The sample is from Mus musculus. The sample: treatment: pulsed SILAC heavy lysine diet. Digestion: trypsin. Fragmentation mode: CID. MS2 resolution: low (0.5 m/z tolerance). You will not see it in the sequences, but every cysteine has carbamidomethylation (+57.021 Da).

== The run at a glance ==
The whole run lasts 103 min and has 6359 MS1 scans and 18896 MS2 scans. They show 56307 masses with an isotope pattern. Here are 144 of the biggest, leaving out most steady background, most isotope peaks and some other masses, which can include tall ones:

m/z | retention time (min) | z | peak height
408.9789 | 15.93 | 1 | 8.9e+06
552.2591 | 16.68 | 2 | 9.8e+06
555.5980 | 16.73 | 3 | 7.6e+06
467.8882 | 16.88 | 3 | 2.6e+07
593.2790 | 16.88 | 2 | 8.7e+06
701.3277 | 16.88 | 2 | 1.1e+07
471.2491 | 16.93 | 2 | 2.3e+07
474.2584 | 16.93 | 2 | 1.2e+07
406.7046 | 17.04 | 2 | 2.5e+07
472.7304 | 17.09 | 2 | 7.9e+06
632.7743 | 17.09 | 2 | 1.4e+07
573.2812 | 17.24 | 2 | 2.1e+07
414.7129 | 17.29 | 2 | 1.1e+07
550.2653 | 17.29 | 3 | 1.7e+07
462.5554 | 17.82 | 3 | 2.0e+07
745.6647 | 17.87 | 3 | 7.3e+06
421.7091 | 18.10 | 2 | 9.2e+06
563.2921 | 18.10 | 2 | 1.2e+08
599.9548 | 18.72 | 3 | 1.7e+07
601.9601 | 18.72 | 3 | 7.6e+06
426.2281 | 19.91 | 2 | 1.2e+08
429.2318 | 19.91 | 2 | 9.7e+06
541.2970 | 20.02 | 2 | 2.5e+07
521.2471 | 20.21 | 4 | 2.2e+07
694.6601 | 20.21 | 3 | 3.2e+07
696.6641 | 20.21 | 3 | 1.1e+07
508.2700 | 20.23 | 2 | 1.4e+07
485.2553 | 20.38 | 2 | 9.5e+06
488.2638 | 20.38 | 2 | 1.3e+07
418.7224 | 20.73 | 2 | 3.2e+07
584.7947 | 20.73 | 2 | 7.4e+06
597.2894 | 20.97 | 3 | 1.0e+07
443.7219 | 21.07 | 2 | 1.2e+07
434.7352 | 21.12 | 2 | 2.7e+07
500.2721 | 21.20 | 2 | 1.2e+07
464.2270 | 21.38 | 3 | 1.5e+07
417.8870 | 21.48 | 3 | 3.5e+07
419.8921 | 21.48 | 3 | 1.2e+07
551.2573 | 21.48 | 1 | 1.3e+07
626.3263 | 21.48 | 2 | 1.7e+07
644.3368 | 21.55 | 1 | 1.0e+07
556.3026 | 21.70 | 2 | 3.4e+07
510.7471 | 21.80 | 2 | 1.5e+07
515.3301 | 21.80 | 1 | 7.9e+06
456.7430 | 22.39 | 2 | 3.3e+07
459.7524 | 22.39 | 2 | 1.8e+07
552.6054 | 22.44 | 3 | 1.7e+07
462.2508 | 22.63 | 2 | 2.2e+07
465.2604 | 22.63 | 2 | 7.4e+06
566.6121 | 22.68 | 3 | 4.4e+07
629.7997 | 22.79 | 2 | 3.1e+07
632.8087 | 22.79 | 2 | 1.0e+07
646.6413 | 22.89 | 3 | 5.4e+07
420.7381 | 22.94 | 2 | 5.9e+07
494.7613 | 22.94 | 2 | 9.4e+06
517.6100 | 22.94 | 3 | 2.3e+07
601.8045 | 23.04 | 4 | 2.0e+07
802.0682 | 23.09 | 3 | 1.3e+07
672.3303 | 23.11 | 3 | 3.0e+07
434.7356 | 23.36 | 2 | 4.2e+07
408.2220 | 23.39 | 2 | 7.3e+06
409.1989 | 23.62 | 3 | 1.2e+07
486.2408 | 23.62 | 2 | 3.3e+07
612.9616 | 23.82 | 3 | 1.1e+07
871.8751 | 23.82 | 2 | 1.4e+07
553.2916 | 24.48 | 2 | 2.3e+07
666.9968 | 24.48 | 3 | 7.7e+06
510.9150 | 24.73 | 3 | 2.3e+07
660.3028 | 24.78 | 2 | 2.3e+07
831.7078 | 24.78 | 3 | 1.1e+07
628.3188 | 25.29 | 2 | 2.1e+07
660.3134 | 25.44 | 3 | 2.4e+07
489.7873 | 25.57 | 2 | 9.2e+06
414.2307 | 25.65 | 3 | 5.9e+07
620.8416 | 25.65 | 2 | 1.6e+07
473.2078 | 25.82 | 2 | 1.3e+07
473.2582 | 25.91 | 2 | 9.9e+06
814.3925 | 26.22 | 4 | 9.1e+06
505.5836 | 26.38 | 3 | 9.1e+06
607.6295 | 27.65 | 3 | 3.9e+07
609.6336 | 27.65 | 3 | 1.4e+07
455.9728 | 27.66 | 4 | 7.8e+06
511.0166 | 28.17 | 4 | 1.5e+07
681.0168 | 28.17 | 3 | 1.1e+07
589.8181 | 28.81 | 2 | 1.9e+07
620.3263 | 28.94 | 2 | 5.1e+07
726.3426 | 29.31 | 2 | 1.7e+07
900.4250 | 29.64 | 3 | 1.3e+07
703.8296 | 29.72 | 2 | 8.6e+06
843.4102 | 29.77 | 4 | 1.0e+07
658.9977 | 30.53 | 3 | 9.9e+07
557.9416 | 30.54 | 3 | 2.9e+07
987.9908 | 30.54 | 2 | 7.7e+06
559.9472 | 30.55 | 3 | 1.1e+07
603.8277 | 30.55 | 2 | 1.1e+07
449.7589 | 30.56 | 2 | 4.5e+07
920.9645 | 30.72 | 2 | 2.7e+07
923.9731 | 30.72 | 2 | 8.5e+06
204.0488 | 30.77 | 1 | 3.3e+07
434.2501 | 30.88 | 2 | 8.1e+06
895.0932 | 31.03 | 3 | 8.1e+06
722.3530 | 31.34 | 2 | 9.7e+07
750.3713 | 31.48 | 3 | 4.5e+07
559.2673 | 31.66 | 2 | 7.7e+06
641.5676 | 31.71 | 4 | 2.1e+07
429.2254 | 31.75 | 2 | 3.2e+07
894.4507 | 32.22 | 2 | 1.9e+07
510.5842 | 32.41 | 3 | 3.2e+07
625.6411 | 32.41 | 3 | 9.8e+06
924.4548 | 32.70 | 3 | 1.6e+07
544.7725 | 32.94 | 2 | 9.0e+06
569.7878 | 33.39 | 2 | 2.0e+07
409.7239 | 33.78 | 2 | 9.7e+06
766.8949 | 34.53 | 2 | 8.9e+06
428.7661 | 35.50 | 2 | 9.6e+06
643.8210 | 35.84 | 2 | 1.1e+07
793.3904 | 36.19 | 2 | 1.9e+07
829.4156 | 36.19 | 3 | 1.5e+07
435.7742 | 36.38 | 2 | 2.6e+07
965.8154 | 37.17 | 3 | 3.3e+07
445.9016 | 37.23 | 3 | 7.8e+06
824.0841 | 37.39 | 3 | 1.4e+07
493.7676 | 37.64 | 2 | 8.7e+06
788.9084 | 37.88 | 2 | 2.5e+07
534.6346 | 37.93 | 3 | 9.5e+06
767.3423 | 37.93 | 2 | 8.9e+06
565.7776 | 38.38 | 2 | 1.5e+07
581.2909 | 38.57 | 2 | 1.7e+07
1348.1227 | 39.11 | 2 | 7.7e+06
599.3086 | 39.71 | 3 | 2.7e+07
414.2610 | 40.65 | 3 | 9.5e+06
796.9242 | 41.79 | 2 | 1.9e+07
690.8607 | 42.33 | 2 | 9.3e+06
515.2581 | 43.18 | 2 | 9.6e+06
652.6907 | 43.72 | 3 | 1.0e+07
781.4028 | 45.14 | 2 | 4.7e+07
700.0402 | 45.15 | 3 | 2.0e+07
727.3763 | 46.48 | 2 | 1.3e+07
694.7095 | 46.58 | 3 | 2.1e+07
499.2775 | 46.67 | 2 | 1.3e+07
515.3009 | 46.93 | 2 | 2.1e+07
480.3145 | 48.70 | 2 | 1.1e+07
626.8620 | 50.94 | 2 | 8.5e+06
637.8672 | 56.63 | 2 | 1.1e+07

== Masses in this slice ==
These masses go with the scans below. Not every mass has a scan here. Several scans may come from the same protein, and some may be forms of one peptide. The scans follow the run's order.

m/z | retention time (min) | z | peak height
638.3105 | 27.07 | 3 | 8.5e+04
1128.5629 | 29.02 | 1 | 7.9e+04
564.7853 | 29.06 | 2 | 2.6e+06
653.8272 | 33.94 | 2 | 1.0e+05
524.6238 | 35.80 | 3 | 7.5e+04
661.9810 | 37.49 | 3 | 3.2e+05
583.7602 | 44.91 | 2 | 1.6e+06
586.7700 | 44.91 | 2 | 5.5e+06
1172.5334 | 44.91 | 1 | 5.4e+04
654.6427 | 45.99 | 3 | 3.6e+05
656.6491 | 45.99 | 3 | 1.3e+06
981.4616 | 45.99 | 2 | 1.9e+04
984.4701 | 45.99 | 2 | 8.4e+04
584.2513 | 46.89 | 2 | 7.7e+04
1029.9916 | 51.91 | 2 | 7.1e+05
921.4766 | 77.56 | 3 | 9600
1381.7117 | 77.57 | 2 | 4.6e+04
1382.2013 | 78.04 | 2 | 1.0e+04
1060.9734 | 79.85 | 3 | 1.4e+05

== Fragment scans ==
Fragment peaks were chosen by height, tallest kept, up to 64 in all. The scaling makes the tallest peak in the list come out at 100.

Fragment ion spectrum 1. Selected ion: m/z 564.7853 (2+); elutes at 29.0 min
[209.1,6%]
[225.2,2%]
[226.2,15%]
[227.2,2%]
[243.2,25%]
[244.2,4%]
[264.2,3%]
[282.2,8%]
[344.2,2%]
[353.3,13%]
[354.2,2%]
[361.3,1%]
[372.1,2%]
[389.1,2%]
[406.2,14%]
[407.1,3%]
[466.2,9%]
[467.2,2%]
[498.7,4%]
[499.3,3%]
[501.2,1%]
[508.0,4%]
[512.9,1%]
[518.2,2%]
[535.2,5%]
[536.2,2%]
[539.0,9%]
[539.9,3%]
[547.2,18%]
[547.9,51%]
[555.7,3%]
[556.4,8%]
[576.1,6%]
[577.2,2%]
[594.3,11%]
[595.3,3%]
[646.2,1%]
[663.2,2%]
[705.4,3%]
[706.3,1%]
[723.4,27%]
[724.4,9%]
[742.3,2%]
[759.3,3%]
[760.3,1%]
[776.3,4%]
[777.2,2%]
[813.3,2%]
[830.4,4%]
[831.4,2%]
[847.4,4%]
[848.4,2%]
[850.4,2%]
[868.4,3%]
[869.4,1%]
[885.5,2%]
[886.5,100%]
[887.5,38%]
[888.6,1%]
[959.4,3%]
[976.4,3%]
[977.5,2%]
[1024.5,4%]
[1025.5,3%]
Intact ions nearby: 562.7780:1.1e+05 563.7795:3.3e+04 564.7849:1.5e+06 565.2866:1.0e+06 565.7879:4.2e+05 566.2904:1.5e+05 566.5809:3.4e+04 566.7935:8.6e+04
Peak assignments:
886.5	y7
887.5	y7+i
723.4	y6
243.2	b2
226.2	b2-NH3
406.2	b3
353.3	y3
594.3	y5
466.2	y4
724.4	y6+i
282.2	y2
535.2	b4
776.3	b6
847.4	b7
830.4	b7-NH3
976.4	b8
759.3	b6-NH3
595.3	y5+i
407.1	b3+i
264.2	y2-H2O
555.7	precursor-H2O²⁺
959.4	b8-NH3
705.4	y6-H2O
868.4	y7-H2O
977.5	b8+i
389.1	b3-NH3
467.2	y4+i
518.2	b4-NH3
777.2	b6+i
663.2	b5
831.4	b7-NH3+i
536.2	b4+i
848.4	b7+i
354.2	y3+i
760.3	b6-NH3+i
Interpretation: NQYEQLAEK(+6.02) [99%]
Source protein: Keratin, type I cytoskeletal 10 (Krt10, P02535) (or a close relative)

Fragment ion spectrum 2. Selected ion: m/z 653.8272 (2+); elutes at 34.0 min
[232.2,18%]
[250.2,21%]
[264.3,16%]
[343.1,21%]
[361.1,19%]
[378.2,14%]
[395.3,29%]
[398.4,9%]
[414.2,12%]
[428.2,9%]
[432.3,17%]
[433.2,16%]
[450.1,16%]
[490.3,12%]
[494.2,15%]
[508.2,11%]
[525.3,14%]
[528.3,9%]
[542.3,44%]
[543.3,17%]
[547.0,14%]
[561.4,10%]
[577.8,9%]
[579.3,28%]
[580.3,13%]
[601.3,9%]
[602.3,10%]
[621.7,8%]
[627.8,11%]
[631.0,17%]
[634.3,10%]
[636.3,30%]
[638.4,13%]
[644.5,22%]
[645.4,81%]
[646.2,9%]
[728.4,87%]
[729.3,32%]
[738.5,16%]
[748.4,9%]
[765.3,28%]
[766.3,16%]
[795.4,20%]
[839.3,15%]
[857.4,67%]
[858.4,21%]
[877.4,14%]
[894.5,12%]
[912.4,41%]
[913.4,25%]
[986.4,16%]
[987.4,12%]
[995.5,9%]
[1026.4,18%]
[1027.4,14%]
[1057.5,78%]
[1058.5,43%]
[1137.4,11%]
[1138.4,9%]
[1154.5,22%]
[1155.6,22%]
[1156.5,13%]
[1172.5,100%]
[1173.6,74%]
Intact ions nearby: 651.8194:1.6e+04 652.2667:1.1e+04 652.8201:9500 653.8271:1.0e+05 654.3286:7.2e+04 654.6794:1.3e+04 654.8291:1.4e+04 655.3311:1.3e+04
Peak assignments:
1172.5	y9
728.4	y5
1057.5	y8
1173.6	y9+i
857.4	y6
542.3	y4
1058.5	y8+i
912.4	b7
729.3	y5+i
395.3	y3
579.3	b5
765.3	b6
913.4	b7+i
1154.5	b9
858.4	y6+i
250.2	b2
232.2	b2-H2O
1026.4	b8
543.3	y4+i
450.1	b4
986.4	y7
766.3	b6+i
378.2	y3-NH3
1027.4	b8+i
525.3	y4-NH3
580.3	b5+i
987.4	y7+i
577.8	b9²⁺ or y9-H2O²⁺
Interpretation: K(+6.02)DAEEWFNQK(+6.02) [99%]
Source protein: Keratin, type I cytoskeletal 10 (Krt10, P02535) (or a close relative)

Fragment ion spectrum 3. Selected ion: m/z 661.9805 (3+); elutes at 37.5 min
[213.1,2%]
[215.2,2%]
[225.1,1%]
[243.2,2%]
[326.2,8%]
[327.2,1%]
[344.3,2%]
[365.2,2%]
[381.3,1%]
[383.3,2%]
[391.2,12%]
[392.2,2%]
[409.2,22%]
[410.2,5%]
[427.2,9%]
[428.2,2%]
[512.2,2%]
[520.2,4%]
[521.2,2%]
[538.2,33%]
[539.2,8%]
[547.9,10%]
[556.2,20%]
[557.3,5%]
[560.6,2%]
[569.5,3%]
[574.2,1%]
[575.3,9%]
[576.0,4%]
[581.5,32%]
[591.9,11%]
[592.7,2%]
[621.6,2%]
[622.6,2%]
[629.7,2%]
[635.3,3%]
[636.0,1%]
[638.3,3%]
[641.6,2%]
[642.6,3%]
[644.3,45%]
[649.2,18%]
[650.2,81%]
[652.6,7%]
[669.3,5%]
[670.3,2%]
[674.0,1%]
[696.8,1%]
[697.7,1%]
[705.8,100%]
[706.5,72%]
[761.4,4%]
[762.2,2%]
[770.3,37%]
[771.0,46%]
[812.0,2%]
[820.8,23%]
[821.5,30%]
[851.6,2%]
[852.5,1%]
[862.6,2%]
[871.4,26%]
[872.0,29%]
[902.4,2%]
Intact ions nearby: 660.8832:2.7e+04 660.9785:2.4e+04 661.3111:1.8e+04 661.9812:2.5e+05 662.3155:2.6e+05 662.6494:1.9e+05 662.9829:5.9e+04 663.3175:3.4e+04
Peak assignments:
705.8	y12²⁺
770.3	y13²⁺
581.5	y15³⁺
871.4	y15²⁺ or b8-H2O
820.8	y14²⁺
556.2	b5-H2O
649.2	y11²⁺
591.9	y10²⁺
427.2	b4-H2O
326.2	b3-H2O
557.3	b5-H2O+i
669.3	b6-H2O
812.0	y14-H2O²⁺
215.2	a2
428.2	b4-H2O+i
670.3	b6-H2O+i
Interpretation: ELTTEIDSNIEQM(+15.99)SSHK(+6.02) [85%]
Source protein: Keratin, type I cytoskeletal 10 (Krt10, P02535) (or a close relative)

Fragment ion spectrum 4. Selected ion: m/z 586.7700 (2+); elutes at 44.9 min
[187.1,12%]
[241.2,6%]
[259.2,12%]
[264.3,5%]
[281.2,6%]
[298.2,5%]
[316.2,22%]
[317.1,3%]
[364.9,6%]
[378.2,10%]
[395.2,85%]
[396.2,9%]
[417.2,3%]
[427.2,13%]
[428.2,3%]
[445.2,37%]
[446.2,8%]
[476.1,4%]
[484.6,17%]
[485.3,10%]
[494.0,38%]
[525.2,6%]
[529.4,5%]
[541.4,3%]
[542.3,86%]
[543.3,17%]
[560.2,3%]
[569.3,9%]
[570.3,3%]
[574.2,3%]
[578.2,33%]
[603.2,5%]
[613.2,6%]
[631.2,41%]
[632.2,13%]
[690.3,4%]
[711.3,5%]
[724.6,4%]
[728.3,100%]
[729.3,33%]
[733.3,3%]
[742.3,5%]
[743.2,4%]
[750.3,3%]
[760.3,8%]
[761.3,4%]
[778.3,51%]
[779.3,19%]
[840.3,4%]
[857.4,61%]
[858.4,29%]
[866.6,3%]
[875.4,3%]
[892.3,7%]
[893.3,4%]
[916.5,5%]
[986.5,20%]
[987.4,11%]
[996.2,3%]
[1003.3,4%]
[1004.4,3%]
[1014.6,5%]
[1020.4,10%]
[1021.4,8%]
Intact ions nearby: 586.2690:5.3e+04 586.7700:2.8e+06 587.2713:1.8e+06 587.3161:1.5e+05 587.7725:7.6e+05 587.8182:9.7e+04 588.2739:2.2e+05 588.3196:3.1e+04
Compared with scan 2, this peptide measures about 134.11 Da lighter. The peaks in common include scan 2's y3, y4, y5, y6 and y7. Shifted by that mass: scan 2's b4 to 316.2 (b3 here), b5 to 445.2 (b4 here), b6 to 631.2 (b5 here), b7 to 778.3 (b6 here), b8 to 892.3 (b7 here).
Peak assignments:
728.3	y5
542.3	y4
395.2	y3
857.4	y6
778.3	b6
631.2	b5
494.0	y7²⁺
445.2	b4
578.2	precursor-H2O²⁺
729.3	y5+i
858.4	y6+i
316.2	b3
986.5	y7
779.3	b6+i
543.3	y4+i
427.2	b4-H2O
632.2	b5+i
187.1	b2
987.4	y7+i
1020.4	b8
378.2	y3-NH3
396.2	y3+i
760.3	b6-H2O
446.2	b4+i
1021.4	b8+i
892.3	b7
525.2	y4-NH3
281.2	y2
613.2	b5-H2O
529.4	y8²⁺
298.2	b3-H2O
711.3	y5-NH3
761.3	b6-H2O+i
1003.3	b8-NH3
893.3	b7+i
840.3	y6-NH3
428.2	b4-H2O+i
875.4	b7-NH3
750.3	a6
417.2	a4
Interpretation: DAEEWFNQK(+6.02) [99%]
Source protein: Keratin, type I cytoskeletal 10 (Krt10, P02535) (or a close relative)

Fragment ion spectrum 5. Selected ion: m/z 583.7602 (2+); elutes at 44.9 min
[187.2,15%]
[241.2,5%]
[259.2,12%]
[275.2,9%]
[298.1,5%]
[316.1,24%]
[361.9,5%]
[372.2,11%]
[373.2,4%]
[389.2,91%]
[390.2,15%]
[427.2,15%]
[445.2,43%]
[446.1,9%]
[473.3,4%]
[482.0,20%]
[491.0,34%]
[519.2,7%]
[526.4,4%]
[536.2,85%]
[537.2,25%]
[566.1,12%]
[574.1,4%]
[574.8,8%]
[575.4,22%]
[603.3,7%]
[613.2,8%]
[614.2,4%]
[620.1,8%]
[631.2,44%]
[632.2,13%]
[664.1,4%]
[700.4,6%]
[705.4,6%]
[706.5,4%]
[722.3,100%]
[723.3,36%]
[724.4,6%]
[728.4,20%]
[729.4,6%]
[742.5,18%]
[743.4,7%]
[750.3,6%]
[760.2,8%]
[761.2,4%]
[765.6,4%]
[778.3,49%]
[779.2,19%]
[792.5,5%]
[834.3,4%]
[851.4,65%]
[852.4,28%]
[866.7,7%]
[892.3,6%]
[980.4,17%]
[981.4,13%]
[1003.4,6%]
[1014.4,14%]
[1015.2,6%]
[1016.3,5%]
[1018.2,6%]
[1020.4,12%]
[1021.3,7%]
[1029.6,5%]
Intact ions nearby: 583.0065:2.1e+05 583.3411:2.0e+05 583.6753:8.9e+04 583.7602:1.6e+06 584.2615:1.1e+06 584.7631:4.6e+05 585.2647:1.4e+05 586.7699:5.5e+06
Against scan 4, this peptide measures about 6.02 Da lighter. Recurring here: scan 4's b2, b3, b4, b5, b6, b7 and b8. Moved by the same mass: scan 4's y2 to 275.2, y3 to 389.2, y4 to 536.2, y5 to 722.3, y6 to 851.4.
Peak assignments:
722.3	y5
389.2	y3
536.2	y4
851.4	y6
778.3	b6
631.2	b5
445.2	b4
723.3	y5+i
491.0	y7²⁺
852.4	y6+i
537.2	y4+i
316.1	b3
482.0	y7-H2O²⁺
779.2	b6+i
980.4	y7
390.2	y3+i
427.2	b4-H2O
187.2	b2
981.4	y7+i
632.2	b5+i
1020.4	b8
372.2	y3-NH3
275.2	y2
446.1	b4+i
613.2	b5-H2O
574.8	precursor-H2O²⁺
760.2	b6-H2O
603.3	a5
1021.3	b8+i
519.2	y4-NH3
892.3	b7
1003.4	b8-NH3
750.3	a6
705.4	y5-NH3
361.9	y5²⁺
298.1	b3-H2O
761.2	b6-H2O+i
834.3	y6-NH3
373.2	y3-NH3+i
526.4	y8²⁺
Interpretation: DAEEWFNQK [99%]
Source protein: Keratin, type I cytoskeletal 10 (Krt10, P02535) (or a close relative)

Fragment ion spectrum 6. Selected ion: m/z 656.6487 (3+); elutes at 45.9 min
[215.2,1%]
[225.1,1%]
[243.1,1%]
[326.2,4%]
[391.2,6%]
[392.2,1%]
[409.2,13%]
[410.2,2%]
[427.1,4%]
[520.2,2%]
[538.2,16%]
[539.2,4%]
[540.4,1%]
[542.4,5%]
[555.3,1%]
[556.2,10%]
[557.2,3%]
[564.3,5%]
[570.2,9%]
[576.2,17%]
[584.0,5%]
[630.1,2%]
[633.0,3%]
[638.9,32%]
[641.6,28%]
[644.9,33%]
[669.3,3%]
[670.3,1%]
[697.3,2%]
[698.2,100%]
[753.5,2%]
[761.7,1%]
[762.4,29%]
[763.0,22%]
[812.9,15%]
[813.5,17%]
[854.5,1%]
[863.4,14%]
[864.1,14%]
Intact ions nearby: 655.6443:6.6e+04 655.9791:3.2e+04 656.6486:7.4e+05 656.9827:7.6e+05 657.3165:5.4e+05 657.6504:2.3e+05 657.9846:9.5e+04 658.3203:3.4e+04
Relative to scan 3, the neutral mass is about 16.00 Da lighter. Shifted by that mass, divided by the ion's charge: that scan's y10²⁺ to 584.0, y11²⁺ to 641.6, y12²⁺ to 698.2, y13²⁺ to 762.4, y14²⁺ to 812.9.
Peak assignments:
698.2	y12²⁺
762.4	y13²⁺
641.6	y11²⁺
576.2	y15³⁺
812.9	y14²⁺
863.4	y15²⁺
556.2	b5-H2O
584.0	y10²⁺
542.4	y14³⁺
326.2	b3-H2O
669.3	b6-H2O
557.2	b5-H2O+i
670.3	b6-H2O+i
Interpretation: ELTTEIDSNIEQMSSHK(+6.02) [99%]
Source protein: Keratin, type I cytoskeletal 10 (Krt10, P02535) (or a close relative)

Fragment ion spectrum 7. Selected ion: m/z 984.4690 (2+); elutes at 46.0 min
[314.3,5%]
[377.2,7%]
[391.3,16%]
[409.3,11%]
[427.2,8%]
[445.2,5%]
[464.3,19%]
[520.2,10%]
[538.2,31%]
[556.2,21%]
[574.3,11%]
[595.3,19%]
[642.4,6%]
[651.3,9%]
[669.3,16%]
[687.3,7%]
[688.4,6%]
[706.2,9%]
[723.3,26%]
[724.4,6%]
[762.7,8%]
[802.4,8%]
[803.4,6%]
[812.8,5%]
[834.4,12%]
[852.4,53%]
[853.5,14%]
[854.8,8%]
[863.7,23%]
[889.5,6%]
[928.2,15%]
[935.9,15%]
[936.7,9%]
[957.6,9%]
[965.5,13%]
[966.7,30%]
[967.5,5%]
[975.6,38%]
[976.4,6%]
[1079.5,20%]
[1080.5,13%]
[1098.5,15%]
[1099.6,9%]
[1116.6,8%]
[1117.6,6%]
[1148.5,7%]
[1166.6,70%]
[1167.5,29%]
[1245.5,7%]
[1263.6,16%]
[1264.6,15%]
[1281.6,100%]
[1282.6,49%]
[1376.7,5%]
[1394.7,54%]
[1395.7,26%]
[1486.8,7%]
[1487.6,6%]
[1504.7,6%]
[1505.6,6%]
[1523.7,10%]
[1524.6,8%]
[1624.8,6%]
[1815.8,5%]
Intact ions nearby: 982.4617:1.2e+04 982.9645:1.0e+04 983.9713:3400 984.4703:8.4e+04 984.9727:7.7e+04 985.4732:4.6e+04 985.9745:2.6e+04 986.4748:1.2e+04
Same neutral mass as scan 6, in a different charge state and at about the same time. Recurring here: scan 6's y13²⁺, y14²⁺ and y15²⁺.
Peak assignments:
1281.6	y11
1166.6	y10
1394.7	y12
852.4	y7
1282.6	y11+i
975.6	precursor-H2O²⁺
1167.5	y10+i
1395.7	y12+i
723.3	y6
863.7	y15²⁺
556.2	b5-H2O
1079.5	y9
595.3	y5
464.3	y4
669.3	b6-H2O
1263.6	y11-H2O
1098.5	b10-H2O
853.5	y7+i
965.5	y8
1080.5	y9+i
834.4	y7-H2O
574.3	b5
1523.7	y13
1099.6	b10-H2O+i
802.4	b7
1524.6	y13+i
427.2	b4-H2O
1116.6	b10
762.7	y13²⁺
377.2	y3
1245.5	b11
1148.5	y10-H2O
687.3	b6
1486.8	b13-H2O
1624.8	y14
889.5	b8
1505.6	y13-H2O
1117.6	b10+i
724.4	y6+i
1504.7	b13
1815.8	b16
1376.7	y12-H2O
812.8	y14²⁺
445.2	b4
Interpretation: ELTTEIDSNIEQMSSHK(+6.02) [99%]
Source protein: Keratin, type I cytoskeletal 10 (Krt10, P02535) (or a close relative)

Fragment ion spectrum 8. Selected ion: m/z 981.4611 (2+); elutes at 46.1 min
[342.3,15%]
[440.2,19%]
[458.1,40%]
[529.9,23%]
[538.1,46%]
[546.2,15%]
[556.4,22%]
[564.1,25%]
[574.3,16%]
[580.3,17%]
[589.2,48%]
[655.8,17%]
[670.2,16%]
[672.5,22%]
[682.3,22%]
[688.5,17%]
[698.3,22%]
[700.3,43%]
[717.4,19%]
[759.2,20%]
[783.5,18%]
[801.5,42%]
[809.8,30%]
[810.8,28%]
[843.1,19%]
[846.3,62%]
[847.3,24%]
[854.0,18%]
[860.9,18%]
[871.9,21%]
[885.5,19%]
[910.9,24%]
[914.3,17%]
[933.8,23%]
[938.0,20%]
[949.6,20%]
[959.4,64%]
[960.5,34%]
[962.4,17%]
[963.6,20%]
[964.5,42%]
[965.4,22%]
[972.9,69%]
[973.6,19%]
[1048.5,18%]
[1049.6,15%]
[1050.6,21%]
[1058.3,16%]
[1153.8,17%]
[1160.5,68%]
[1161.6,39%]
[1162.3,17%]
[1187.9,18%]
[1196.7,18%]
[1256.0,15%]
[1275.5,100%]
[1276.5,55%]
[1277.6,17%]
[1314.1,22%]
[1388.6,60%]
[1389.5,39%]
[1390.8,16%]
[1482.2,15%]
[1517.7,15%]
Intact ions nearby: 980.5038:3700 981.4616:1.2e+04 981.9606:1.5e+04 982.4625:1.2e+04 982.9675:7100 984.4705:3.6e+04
Relative to scan 7, this peptide measures about 6.02 Da lighter. Recurring here: scan 7's b5. Shifted by that mass: that scan's y4 to 458.1, y5 to 589.2, y6 to 717.4, y7 to 846.3, y8 to 959.4.
Peak assignments:
1275.5	y11
972.9	precursor-H2O²⁺
1160.5	y10
959.4	y8
846.3	y7
1388.6	y12
1276.5	y11+i
589.2	y5
700.3	y6-NH3
458.1	y4
1389.5	y12+i
1161.6	y10+i
960.5	y8+i
809.8	y14²⁺
847.3	y7+i
440.2	y4-H2O
717.4	y6
574.3	b5
1517.7	y13
546.2	a5
Interpretation: ELTTEIDSNIEQMSSHK [99%]
Source protein: Keratin, type I cytoskeletal 10 (Krt10, P02535) (or a close relative)

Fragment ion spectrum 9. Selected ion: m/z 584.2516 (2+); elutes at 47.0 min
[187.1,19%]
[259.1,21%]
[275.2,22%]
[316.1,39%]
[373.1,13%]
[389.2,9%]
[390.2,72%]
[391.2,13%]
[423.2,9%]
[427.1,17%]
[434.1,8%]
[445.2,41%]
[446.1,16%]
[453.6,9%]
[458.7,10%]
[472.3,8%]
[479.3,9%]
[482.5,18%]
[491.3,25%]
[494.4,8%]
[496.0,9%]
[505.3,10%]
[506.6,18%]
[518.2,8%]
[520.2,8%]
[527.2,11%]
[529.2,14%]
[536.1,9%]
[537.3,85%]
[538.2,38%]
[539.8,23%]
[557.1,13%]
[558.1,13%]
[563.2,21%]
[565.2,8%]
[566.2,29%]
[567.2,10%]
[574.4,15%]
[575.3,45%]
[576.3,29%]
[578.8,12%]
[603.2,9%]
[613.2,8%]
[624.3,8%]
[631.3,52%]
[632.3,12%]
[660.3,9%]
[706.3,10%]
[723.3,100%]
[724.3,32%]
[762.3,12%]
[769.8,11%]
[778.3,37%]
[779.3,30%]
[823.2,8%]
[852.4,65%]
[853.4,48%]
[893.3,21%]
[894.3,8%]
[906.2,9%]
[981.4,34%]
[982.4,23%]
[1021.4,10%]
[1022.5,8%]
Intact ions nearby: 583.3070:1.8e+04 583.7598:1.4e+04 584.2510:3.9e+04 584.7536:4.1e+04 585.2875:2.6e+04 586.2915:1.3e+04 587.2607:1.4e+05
Against scan 5, this peptide measures about 0.98 Da heavier. The peaks in common include scan 5's b2, b3, b4, b5, b6, y2 and y7²⁺.
Peak assignments:
723.3	y5
537.3	y4
390.2	y3
852.4	y6
631.3	b5
575.3	precursor-H2O²⁺
445.2	b4
316.1	b3
538.2	y4+i
778.3	b6
981.4	y7
724.3	y5+i
491.3	y7²⁺
982.4	y7+i
275.2	y2
893.3	b7
187.1	b2
427.1	b4-H2O or y6²⁺
446.1	b4+i
391.2	y3+i
632.3	b5+i
706.3	y5-NH3
1021.4	b8
603.2	a5
894.3	b7+i
1022.5	b8+i
613.2	b5-H2O
Interpretation: DAEEWFN(+0.98)QK [80%] / DAEEWFNQ(+0.98)K [10%]
Too few site-determining ions to place the modification firmly.
Source protein: Keratin, type I cytoskeletal 10 (Krt10, P02535) (or a close relative)

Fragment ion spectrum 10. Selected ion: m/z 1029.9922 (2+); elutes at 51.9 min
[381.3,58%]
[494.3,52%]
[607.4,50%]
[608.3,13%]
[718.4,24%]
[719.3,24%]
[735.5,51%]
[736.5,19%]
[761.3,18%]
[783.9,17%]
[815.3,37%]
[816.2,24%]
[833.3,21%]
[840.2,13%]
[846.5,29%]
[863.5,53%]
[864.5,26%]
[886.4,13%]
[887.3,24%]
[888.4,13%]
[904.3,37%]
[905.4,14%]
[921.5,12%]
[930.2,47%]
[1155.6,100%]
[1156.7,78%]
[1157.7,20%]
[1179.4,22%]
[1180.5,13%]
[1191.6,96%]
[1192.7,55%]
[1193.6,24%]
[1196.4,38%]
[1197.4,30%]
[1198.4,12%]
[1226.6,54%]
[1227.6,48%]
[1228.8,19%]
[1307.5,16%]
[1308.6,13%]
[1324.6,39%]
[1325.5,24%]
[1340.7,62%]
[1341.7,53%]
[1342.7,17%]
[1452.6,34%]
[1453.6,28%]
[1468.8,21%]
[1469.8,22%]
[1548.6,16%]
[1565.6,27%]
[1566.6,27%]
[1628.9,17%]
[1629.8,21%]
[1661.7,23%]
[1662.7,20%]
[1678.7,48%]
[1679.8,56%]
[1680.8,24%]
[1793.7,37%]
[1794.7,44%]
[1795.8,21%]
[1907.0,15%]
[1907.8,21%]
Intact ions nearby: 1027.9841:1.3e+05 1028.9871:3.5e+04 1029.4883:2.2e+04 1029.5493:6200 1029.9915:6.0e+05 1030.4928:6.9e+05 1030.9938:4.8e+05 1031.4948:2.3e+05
Peak assignments:
1155.6	y9
1156.7	y9+i
1340.7	y11
381.3	y3
1679.8	b14+i
1226.6	y10
1341.7	y11+i
863.5	y7
494.3	y4
735.5	y6
607.4	y5
1678.7	b14
1227.6	y10+i
930.2	y15²⁺
1794.7	b15+i
1324.6	b11
1196.4	b10
815.3	b7-H2O
904.3	b8
1793.7	b15
1452.6	b12
1197.4	b10+i
846.5	y7-NH3
1453.6	b12+i
1565.6	b13
1566.6	b13+i
864.5	y7+i
718.4	y6-NH3
887.3	b8-NH3
1325.5	b11+i
719.3	b6
1661.7	b14-NH3
1179.4	b10-NH3
1469.8	y12+i
1907.8	b16+i
833.3	b7
1468.8	y12
1629.8	y13+i
1662.7	b14-NH3+i
736.5	y6+i
1628.9	y13
1548.6	b13-NH3
1307.5	b11-NH3
1907.0	b16
905.4	b8+i
608.3	y5+i
886.4	b8-H2O
1180.5	b10-NH3+i
888.4	b8-NH3+i
1308.6	b11-NH3+i
Interpretation: AETECQNAEYQQLLDIK(+6.02) [99%]
Source protein: Keratin, type I cytoskeletal 10 (Krt10, P02535) (or a close relative)

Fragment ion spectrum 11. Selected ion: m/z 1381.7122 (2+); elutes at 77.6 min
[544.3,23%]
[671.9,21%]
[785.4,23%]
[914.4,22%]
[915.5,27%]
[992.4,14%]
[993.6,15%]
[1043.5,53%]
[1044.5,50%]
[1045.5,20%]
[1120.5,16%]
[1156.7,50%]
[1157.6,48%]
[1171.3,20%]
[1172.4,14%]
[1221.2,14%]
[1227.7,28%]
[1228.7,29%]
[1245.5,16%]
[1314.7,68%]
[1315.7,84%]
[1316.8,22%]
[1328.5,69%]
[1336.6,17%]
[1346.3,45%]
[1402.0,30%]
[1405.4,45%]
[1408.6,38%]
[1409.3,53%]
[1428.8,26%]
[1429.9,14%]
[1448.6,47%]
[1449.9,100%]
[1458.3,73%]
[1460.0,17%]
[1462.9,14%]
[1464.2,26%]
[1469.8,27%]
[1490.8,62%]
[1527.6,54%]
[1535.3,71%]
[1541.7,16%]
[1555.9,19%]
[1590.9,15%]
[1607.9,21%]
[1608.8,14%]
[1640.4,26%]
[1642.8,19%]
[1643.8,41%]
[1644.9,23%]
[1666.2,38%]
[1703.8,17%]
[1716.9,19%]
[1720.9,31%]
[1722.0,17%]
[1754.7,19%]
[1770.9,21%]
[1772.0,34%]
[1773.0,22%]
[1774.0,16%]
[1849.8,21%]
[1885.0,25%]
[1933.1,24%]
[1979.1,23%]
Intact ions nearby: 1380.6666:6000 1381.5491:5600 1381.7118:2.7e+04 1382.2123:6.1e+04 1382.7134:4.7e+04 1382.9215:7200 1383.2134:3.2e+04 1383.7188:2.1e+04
Peak assignments:
1314.7	y11
1043.5	y8
1156.7	y9
1448.6	b12
1227.7	y10
785.4	y6
544.3	y4
914.4	y7
1770.9	y15
1555.9	y13
1642.8	y14
1120.5	b9
992.4	b8
Interpretation: YCVQLSQIQSQISALEEQLQQIR [90%]
Source protein: Keratin, type I cytoskeletal 10 (Krt10, P02535) (or a close relative)

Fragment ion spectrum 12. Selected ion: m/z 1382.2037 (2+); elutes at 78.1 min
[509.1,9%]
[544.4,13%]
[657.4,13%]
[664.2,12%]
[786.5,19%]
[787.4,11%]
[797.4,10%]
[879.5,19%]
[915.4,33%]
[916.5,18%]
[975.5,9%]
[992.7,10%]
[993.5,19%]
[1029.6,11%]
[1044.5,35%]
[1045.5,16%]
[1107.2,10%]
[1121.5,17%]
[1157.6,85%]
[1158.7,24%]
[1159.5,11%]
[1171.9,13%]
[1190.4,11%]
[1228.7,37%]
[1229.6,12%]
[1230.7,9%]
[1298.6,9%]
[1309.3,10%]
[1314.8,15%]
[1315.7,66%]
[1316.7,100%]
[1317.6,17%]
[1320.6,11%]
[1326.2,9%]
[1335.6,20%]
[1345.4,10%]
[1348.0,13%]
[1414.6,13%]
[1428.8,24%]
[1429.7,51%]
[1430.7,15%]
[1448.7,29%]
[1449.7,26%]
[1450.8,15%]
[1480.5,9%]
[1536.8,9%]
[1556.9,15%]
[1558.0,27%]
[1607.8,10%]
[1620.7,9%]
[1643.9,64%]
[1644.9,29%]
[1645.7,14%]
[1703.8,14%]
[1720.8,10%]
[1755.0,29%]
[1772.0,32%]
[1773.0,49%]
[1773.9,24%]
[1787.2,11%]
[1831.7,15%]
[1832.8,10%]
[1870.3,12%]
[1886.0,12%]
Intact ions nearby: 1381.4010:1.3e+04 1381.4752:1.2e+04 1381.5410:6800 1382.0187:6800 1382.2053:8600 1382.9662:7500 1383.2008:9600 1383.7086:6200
Peak assignments:
1157.6	y9
1315.7	y11
1643.9	y14
1228.7	y10
1044.5	y8
915.4	y7
1772.0	y15
1448.7	b12
1644.9	y14+i
1449.7	b12+i
1428.8	y12
1158.7	y9+i
1335.6	b11
786.5	y6
879.5	b7
916.5	y7+i
1045.5	y8+i
1556.9	y13
544.4	y4
657.4	y5
664.2	b5
1229.6	y10+i
787.4	y6+i
1107.2	y19²⁺
975.5	b8-NH3
Interpretation: YCVQLSQIQSQISALEEQ(+0.98)LQQIR [95%]
Source protein: Keratin, type I cytoskeletal 10 (Krt10, P02535) (or a close relative)

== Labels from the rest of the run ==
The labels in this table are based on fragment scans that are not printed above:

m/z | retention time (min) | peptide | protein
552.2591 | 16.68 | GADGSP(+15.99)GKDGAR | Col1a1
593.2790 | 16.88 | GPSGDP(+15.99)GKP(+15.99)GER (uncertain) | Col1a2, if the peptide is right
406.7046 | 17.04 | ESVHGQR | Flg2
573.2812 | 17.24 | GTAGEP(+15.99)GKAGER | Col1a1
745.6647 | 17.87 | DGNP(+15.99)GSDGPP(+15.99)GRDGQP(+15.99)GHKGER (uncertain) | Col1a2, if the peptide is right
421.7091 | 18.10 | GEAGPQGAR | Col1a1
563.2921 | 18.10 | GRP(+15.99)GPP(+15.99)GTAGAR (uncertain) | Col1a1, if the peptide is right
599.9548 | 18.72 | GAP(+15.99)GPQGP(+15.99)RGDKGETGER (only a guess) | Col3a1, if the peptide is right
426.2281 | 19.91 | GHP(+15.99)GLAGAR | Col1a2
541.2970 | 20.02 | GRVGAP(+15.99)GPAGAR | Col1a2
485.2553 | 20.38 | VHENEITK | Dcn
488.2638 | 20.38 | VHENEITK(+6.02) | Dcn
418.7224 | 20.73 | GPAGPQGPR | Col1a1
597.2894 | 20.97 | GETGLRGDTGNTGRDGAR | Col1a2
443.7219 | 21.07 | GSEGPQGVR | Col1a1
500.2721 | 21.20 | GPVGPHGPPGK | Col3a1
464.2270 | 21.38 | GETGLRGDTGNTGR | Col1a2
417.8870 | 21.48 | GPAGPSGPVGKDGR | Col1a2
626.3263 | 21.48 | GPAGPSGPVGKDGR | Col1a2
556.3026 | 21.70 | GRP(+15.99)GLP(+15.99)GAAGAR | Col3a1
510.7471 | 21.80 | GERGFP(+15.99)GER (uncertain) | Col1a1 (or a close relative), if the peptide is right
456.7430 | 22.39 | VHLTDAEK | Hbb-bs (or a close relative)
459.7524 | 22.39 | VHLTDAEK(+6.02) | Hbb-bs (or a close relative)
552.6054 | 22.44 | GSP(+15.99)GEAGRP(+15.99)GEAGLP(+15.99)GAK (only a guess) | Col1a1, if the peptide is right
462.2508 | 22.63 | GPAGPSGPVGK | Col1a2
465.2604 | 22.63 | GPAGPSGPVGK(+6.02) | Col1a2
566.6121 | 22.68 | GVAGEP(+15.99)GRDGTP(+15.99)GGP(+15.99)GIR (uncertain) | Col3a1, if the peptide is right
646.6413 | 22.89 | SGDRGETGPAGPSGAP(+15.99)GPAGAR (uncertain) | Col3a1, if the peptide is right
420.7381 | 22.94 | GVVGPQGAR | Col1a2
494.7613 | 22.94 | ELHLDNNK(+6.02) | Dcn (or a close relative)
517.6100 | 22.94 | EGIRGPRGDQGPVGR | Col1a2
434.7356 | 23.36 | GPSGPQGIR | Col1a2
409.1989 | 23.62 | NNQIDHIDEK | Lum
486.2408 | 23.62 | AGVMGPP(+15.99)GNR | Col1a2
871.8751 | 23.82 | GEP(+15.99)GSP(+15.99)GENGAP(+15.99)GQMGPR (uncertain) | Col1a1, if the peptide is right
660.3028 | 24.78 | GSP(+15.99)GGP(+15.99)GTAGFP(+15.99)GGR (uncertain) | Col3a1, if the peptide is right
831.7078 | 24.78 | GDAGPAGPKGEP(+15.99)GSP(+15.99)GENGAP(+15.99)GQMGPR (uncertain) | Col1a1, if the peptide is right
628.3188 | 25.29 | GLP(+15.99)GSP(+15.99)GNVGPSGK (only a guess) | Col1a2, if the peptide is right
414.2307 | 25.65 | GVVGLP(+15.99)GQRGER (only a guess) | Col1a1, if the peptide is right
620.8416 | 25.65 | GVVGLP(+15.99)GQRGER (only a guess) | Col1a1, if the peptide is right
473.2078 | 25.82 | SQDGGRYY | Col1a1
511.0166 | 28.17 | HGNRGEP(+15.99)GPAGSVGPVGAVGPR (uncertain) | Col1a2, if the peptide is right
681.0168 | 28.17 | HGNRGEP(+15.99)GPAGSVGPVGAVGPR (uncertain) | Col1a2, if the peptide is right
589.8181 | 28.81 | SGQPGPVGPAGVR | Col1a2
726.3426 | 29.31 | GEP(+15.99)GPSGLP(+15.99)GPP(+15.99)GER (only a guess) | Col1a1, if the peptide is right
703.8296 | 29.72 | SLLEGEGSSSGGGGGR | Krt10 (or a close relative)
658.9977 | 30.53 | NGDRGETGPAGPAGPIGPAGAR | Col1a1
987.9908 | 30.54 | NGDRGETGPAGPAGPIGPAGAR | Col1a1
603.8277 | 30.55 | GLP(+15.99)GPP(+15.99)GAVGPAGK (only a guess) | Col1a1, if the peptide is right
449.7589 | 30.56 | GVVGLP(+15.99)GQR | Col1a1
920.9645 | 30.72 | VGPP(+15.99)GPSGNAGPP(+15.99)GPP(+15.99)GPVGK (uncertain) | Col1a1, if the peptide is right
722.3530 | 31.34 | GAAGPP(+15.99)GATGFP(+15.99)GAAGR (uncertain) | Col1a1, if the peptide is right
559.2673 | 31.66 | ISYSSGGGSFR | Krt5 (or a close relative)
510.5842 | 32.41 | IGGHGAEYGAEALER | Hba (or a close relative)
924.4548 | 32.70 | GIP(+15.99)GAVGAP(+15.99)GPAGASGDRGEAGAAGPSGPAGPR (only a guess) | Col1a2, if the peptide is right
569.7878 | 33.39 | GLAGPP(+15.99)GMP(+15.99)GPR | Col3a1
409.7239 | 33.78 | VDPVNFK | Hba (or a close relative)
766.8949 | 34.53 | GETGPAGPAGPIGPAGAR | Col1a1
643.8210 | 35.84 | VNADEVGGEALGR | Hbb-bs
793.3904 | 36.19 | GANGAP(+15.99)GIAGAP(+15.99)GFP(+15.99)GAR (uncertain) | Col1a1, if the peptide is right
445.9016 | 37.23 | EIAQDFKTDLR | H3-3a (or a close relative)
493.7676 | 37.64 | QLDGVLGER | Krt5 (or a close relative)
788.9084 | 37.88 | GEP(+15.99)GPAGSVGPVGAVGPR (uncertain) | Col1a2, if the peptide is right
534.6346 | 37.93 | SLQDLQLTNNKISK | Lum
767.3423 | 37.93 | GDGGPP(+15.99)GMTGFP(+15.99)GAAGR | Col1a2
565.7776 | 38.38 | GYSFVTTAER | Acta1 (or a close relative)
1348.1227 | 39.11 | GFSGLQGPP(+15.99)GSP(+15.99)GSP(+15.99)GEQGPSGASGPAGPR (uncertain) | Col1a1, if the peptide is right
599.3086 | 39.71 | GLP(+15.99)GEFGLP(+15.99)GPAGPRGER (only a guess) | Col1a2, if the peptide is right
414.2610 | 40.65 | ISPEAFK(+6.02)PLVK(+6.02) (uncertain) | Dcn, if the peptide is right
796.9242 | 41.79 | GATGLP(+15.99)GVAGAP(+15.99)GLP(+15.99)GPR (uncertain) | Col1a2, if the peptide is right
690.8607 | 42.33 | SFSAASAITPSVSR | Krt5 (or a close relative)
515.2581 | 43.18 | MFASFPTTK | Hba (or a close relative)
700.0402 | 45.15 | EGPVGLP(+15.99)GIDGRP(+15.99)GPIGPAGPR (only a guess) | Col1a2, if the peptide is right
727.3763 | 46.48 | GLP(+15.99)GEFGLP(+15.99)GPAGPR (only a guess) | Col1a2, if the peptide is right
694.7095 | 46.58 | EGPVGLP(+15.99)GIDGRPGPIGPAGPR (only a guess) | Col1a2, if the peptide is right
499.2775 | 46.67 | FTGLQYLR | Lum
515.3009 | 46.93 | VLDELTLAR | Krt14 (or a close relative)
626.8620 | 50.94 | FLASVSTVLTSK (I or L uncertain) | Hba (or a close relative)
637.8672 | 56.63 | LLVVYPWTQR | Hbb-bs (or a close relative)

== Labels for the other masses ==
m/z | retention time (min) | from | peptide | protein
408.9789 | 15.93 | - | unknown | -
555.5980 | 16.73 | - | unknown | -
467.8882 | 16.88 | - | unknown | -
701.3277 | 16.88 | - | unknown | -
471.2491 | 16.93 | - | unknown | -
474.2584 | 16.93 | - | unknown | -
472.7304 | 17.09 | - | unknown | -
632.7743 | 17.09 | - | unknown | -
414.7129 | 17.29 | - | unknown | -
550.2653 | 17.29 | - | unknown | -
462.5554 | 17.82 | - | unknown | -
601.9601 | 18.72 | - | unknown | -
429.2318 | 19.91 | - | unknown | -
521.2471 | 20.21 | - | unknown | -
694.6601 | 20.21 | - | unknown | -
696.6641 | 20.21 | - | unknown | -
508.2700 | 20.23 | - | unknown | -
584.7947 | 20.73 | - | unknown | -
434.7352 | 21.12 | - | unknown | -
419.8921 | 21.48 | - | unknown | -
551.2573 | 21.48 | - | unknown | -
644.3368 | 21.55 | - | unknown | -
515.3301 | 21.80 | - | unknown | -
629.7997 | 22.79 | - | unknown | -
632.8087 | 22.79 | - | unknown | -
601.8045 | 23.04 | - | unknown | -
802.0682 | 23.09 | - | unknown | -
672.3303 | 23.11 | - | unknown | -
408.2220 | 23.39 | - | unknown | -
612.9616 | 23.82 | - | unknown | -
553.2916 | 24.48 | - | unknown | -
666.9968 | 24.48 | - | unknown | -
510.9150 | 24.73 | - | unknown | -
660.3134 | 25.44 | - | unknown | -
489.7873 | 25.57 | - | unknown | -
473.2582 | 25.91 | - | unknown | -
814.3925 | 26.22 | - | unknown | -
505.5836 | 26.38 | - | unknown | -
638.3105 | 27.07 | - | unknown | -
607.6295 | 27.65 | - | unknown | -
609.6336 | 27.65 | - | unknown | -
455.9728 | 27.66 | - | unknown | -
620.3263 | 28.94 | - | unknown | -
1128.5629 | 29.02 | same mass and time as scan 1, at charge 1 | NQYEQLAEK(+6.02) | Krt10 (or a close relative)
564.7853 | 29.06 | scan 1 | NQYEQLAEK(+6.02) | Krt10 (or a close relative)
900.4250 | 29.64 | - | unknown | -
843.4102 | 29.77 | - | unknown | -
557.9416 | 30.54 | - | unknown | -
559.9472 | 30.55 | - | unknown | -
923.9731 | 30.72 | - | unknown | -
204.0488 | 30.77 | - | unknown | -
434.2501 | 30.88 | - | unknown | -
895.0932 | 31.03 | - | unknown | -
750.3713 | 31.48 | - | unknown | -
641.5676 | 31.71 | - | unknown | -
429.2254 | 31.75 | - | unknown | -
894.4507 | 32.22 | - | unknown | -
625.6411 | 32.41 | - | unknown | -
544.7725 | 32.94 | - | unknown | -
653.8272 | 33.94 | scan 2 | K(+6.02)DAEEWFNQK(+6.02) | Krt10 (or a close relative)
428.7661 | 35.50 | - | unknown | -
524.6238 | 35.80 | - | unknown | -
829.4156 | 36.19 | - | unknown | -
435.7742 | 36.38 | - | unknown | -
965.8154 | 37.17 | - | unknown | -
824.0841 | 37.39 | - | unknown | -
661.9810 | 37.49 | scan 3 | ELTTEIDSNIEQM(+15.99)SSHK(+6.02) | Krt10 (or a close relative)
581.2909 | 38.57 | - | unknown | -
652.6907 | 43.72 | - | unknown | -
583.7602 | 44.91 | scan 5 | DAEEWFNQK | Krt10 (or a close relative)
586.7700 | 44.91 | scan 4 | DAEEWFNQK(+6.02) | Krt10 (or a close relative)
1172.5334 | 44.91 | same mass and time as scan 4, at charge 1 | DAEEWFNQK(+6.02) | Krt10 (or a close relative)
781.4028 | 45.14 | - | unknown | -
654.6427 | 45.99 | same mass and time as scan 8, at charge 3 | ELTTEIDSNIEQMSSHK | Krt10 (or a close relative)
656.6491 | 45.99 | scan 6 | ELTTEIDSNIEQMSSHK(+6.02) | Krt10 (or a close relative)
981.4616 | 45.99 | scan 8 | ELTTEIDSNIEQMSSHK | Krt10 (or a close relative)
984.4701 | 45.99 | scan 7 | ELTTEIDSNIEQMSSHK(+6.02) | Krt10 (or a close relative)
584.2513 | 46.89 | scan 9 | DAEEWFN(+0.98)QK (site uncertain) | Krt10 (or a close relative)
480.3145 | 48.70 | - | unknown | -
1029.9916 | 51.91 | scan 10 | AETECQNAEYQQLLDIK(+6.02) | Krt10 (or a close relative)
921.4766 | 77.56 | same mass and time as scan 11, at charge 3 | YCVQLSQIQSQISALEEQLQQIR | Krt10 (or a close relative)
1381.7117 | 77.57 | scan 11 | YCVQLSQIQSQISALEEQLQQIR | Krt10 (or a close relative)
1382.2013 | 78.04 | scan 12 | YCVQLSQIQSQISALEEQ(+0.98)LQQIR | Krt10 (or a close relative)
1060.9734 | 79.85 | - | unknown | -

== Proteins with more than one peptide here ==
- Scans 1, 2, 3, 4, 5, 6, 7, 8, 9, 10, 11 and 12: 6 peptides of Keratin, type I cytoskeletal 10 (Krt10, P02535). These scans cover residues 321-329, 332-341, 344-360 and 398-437 of its 570 residues.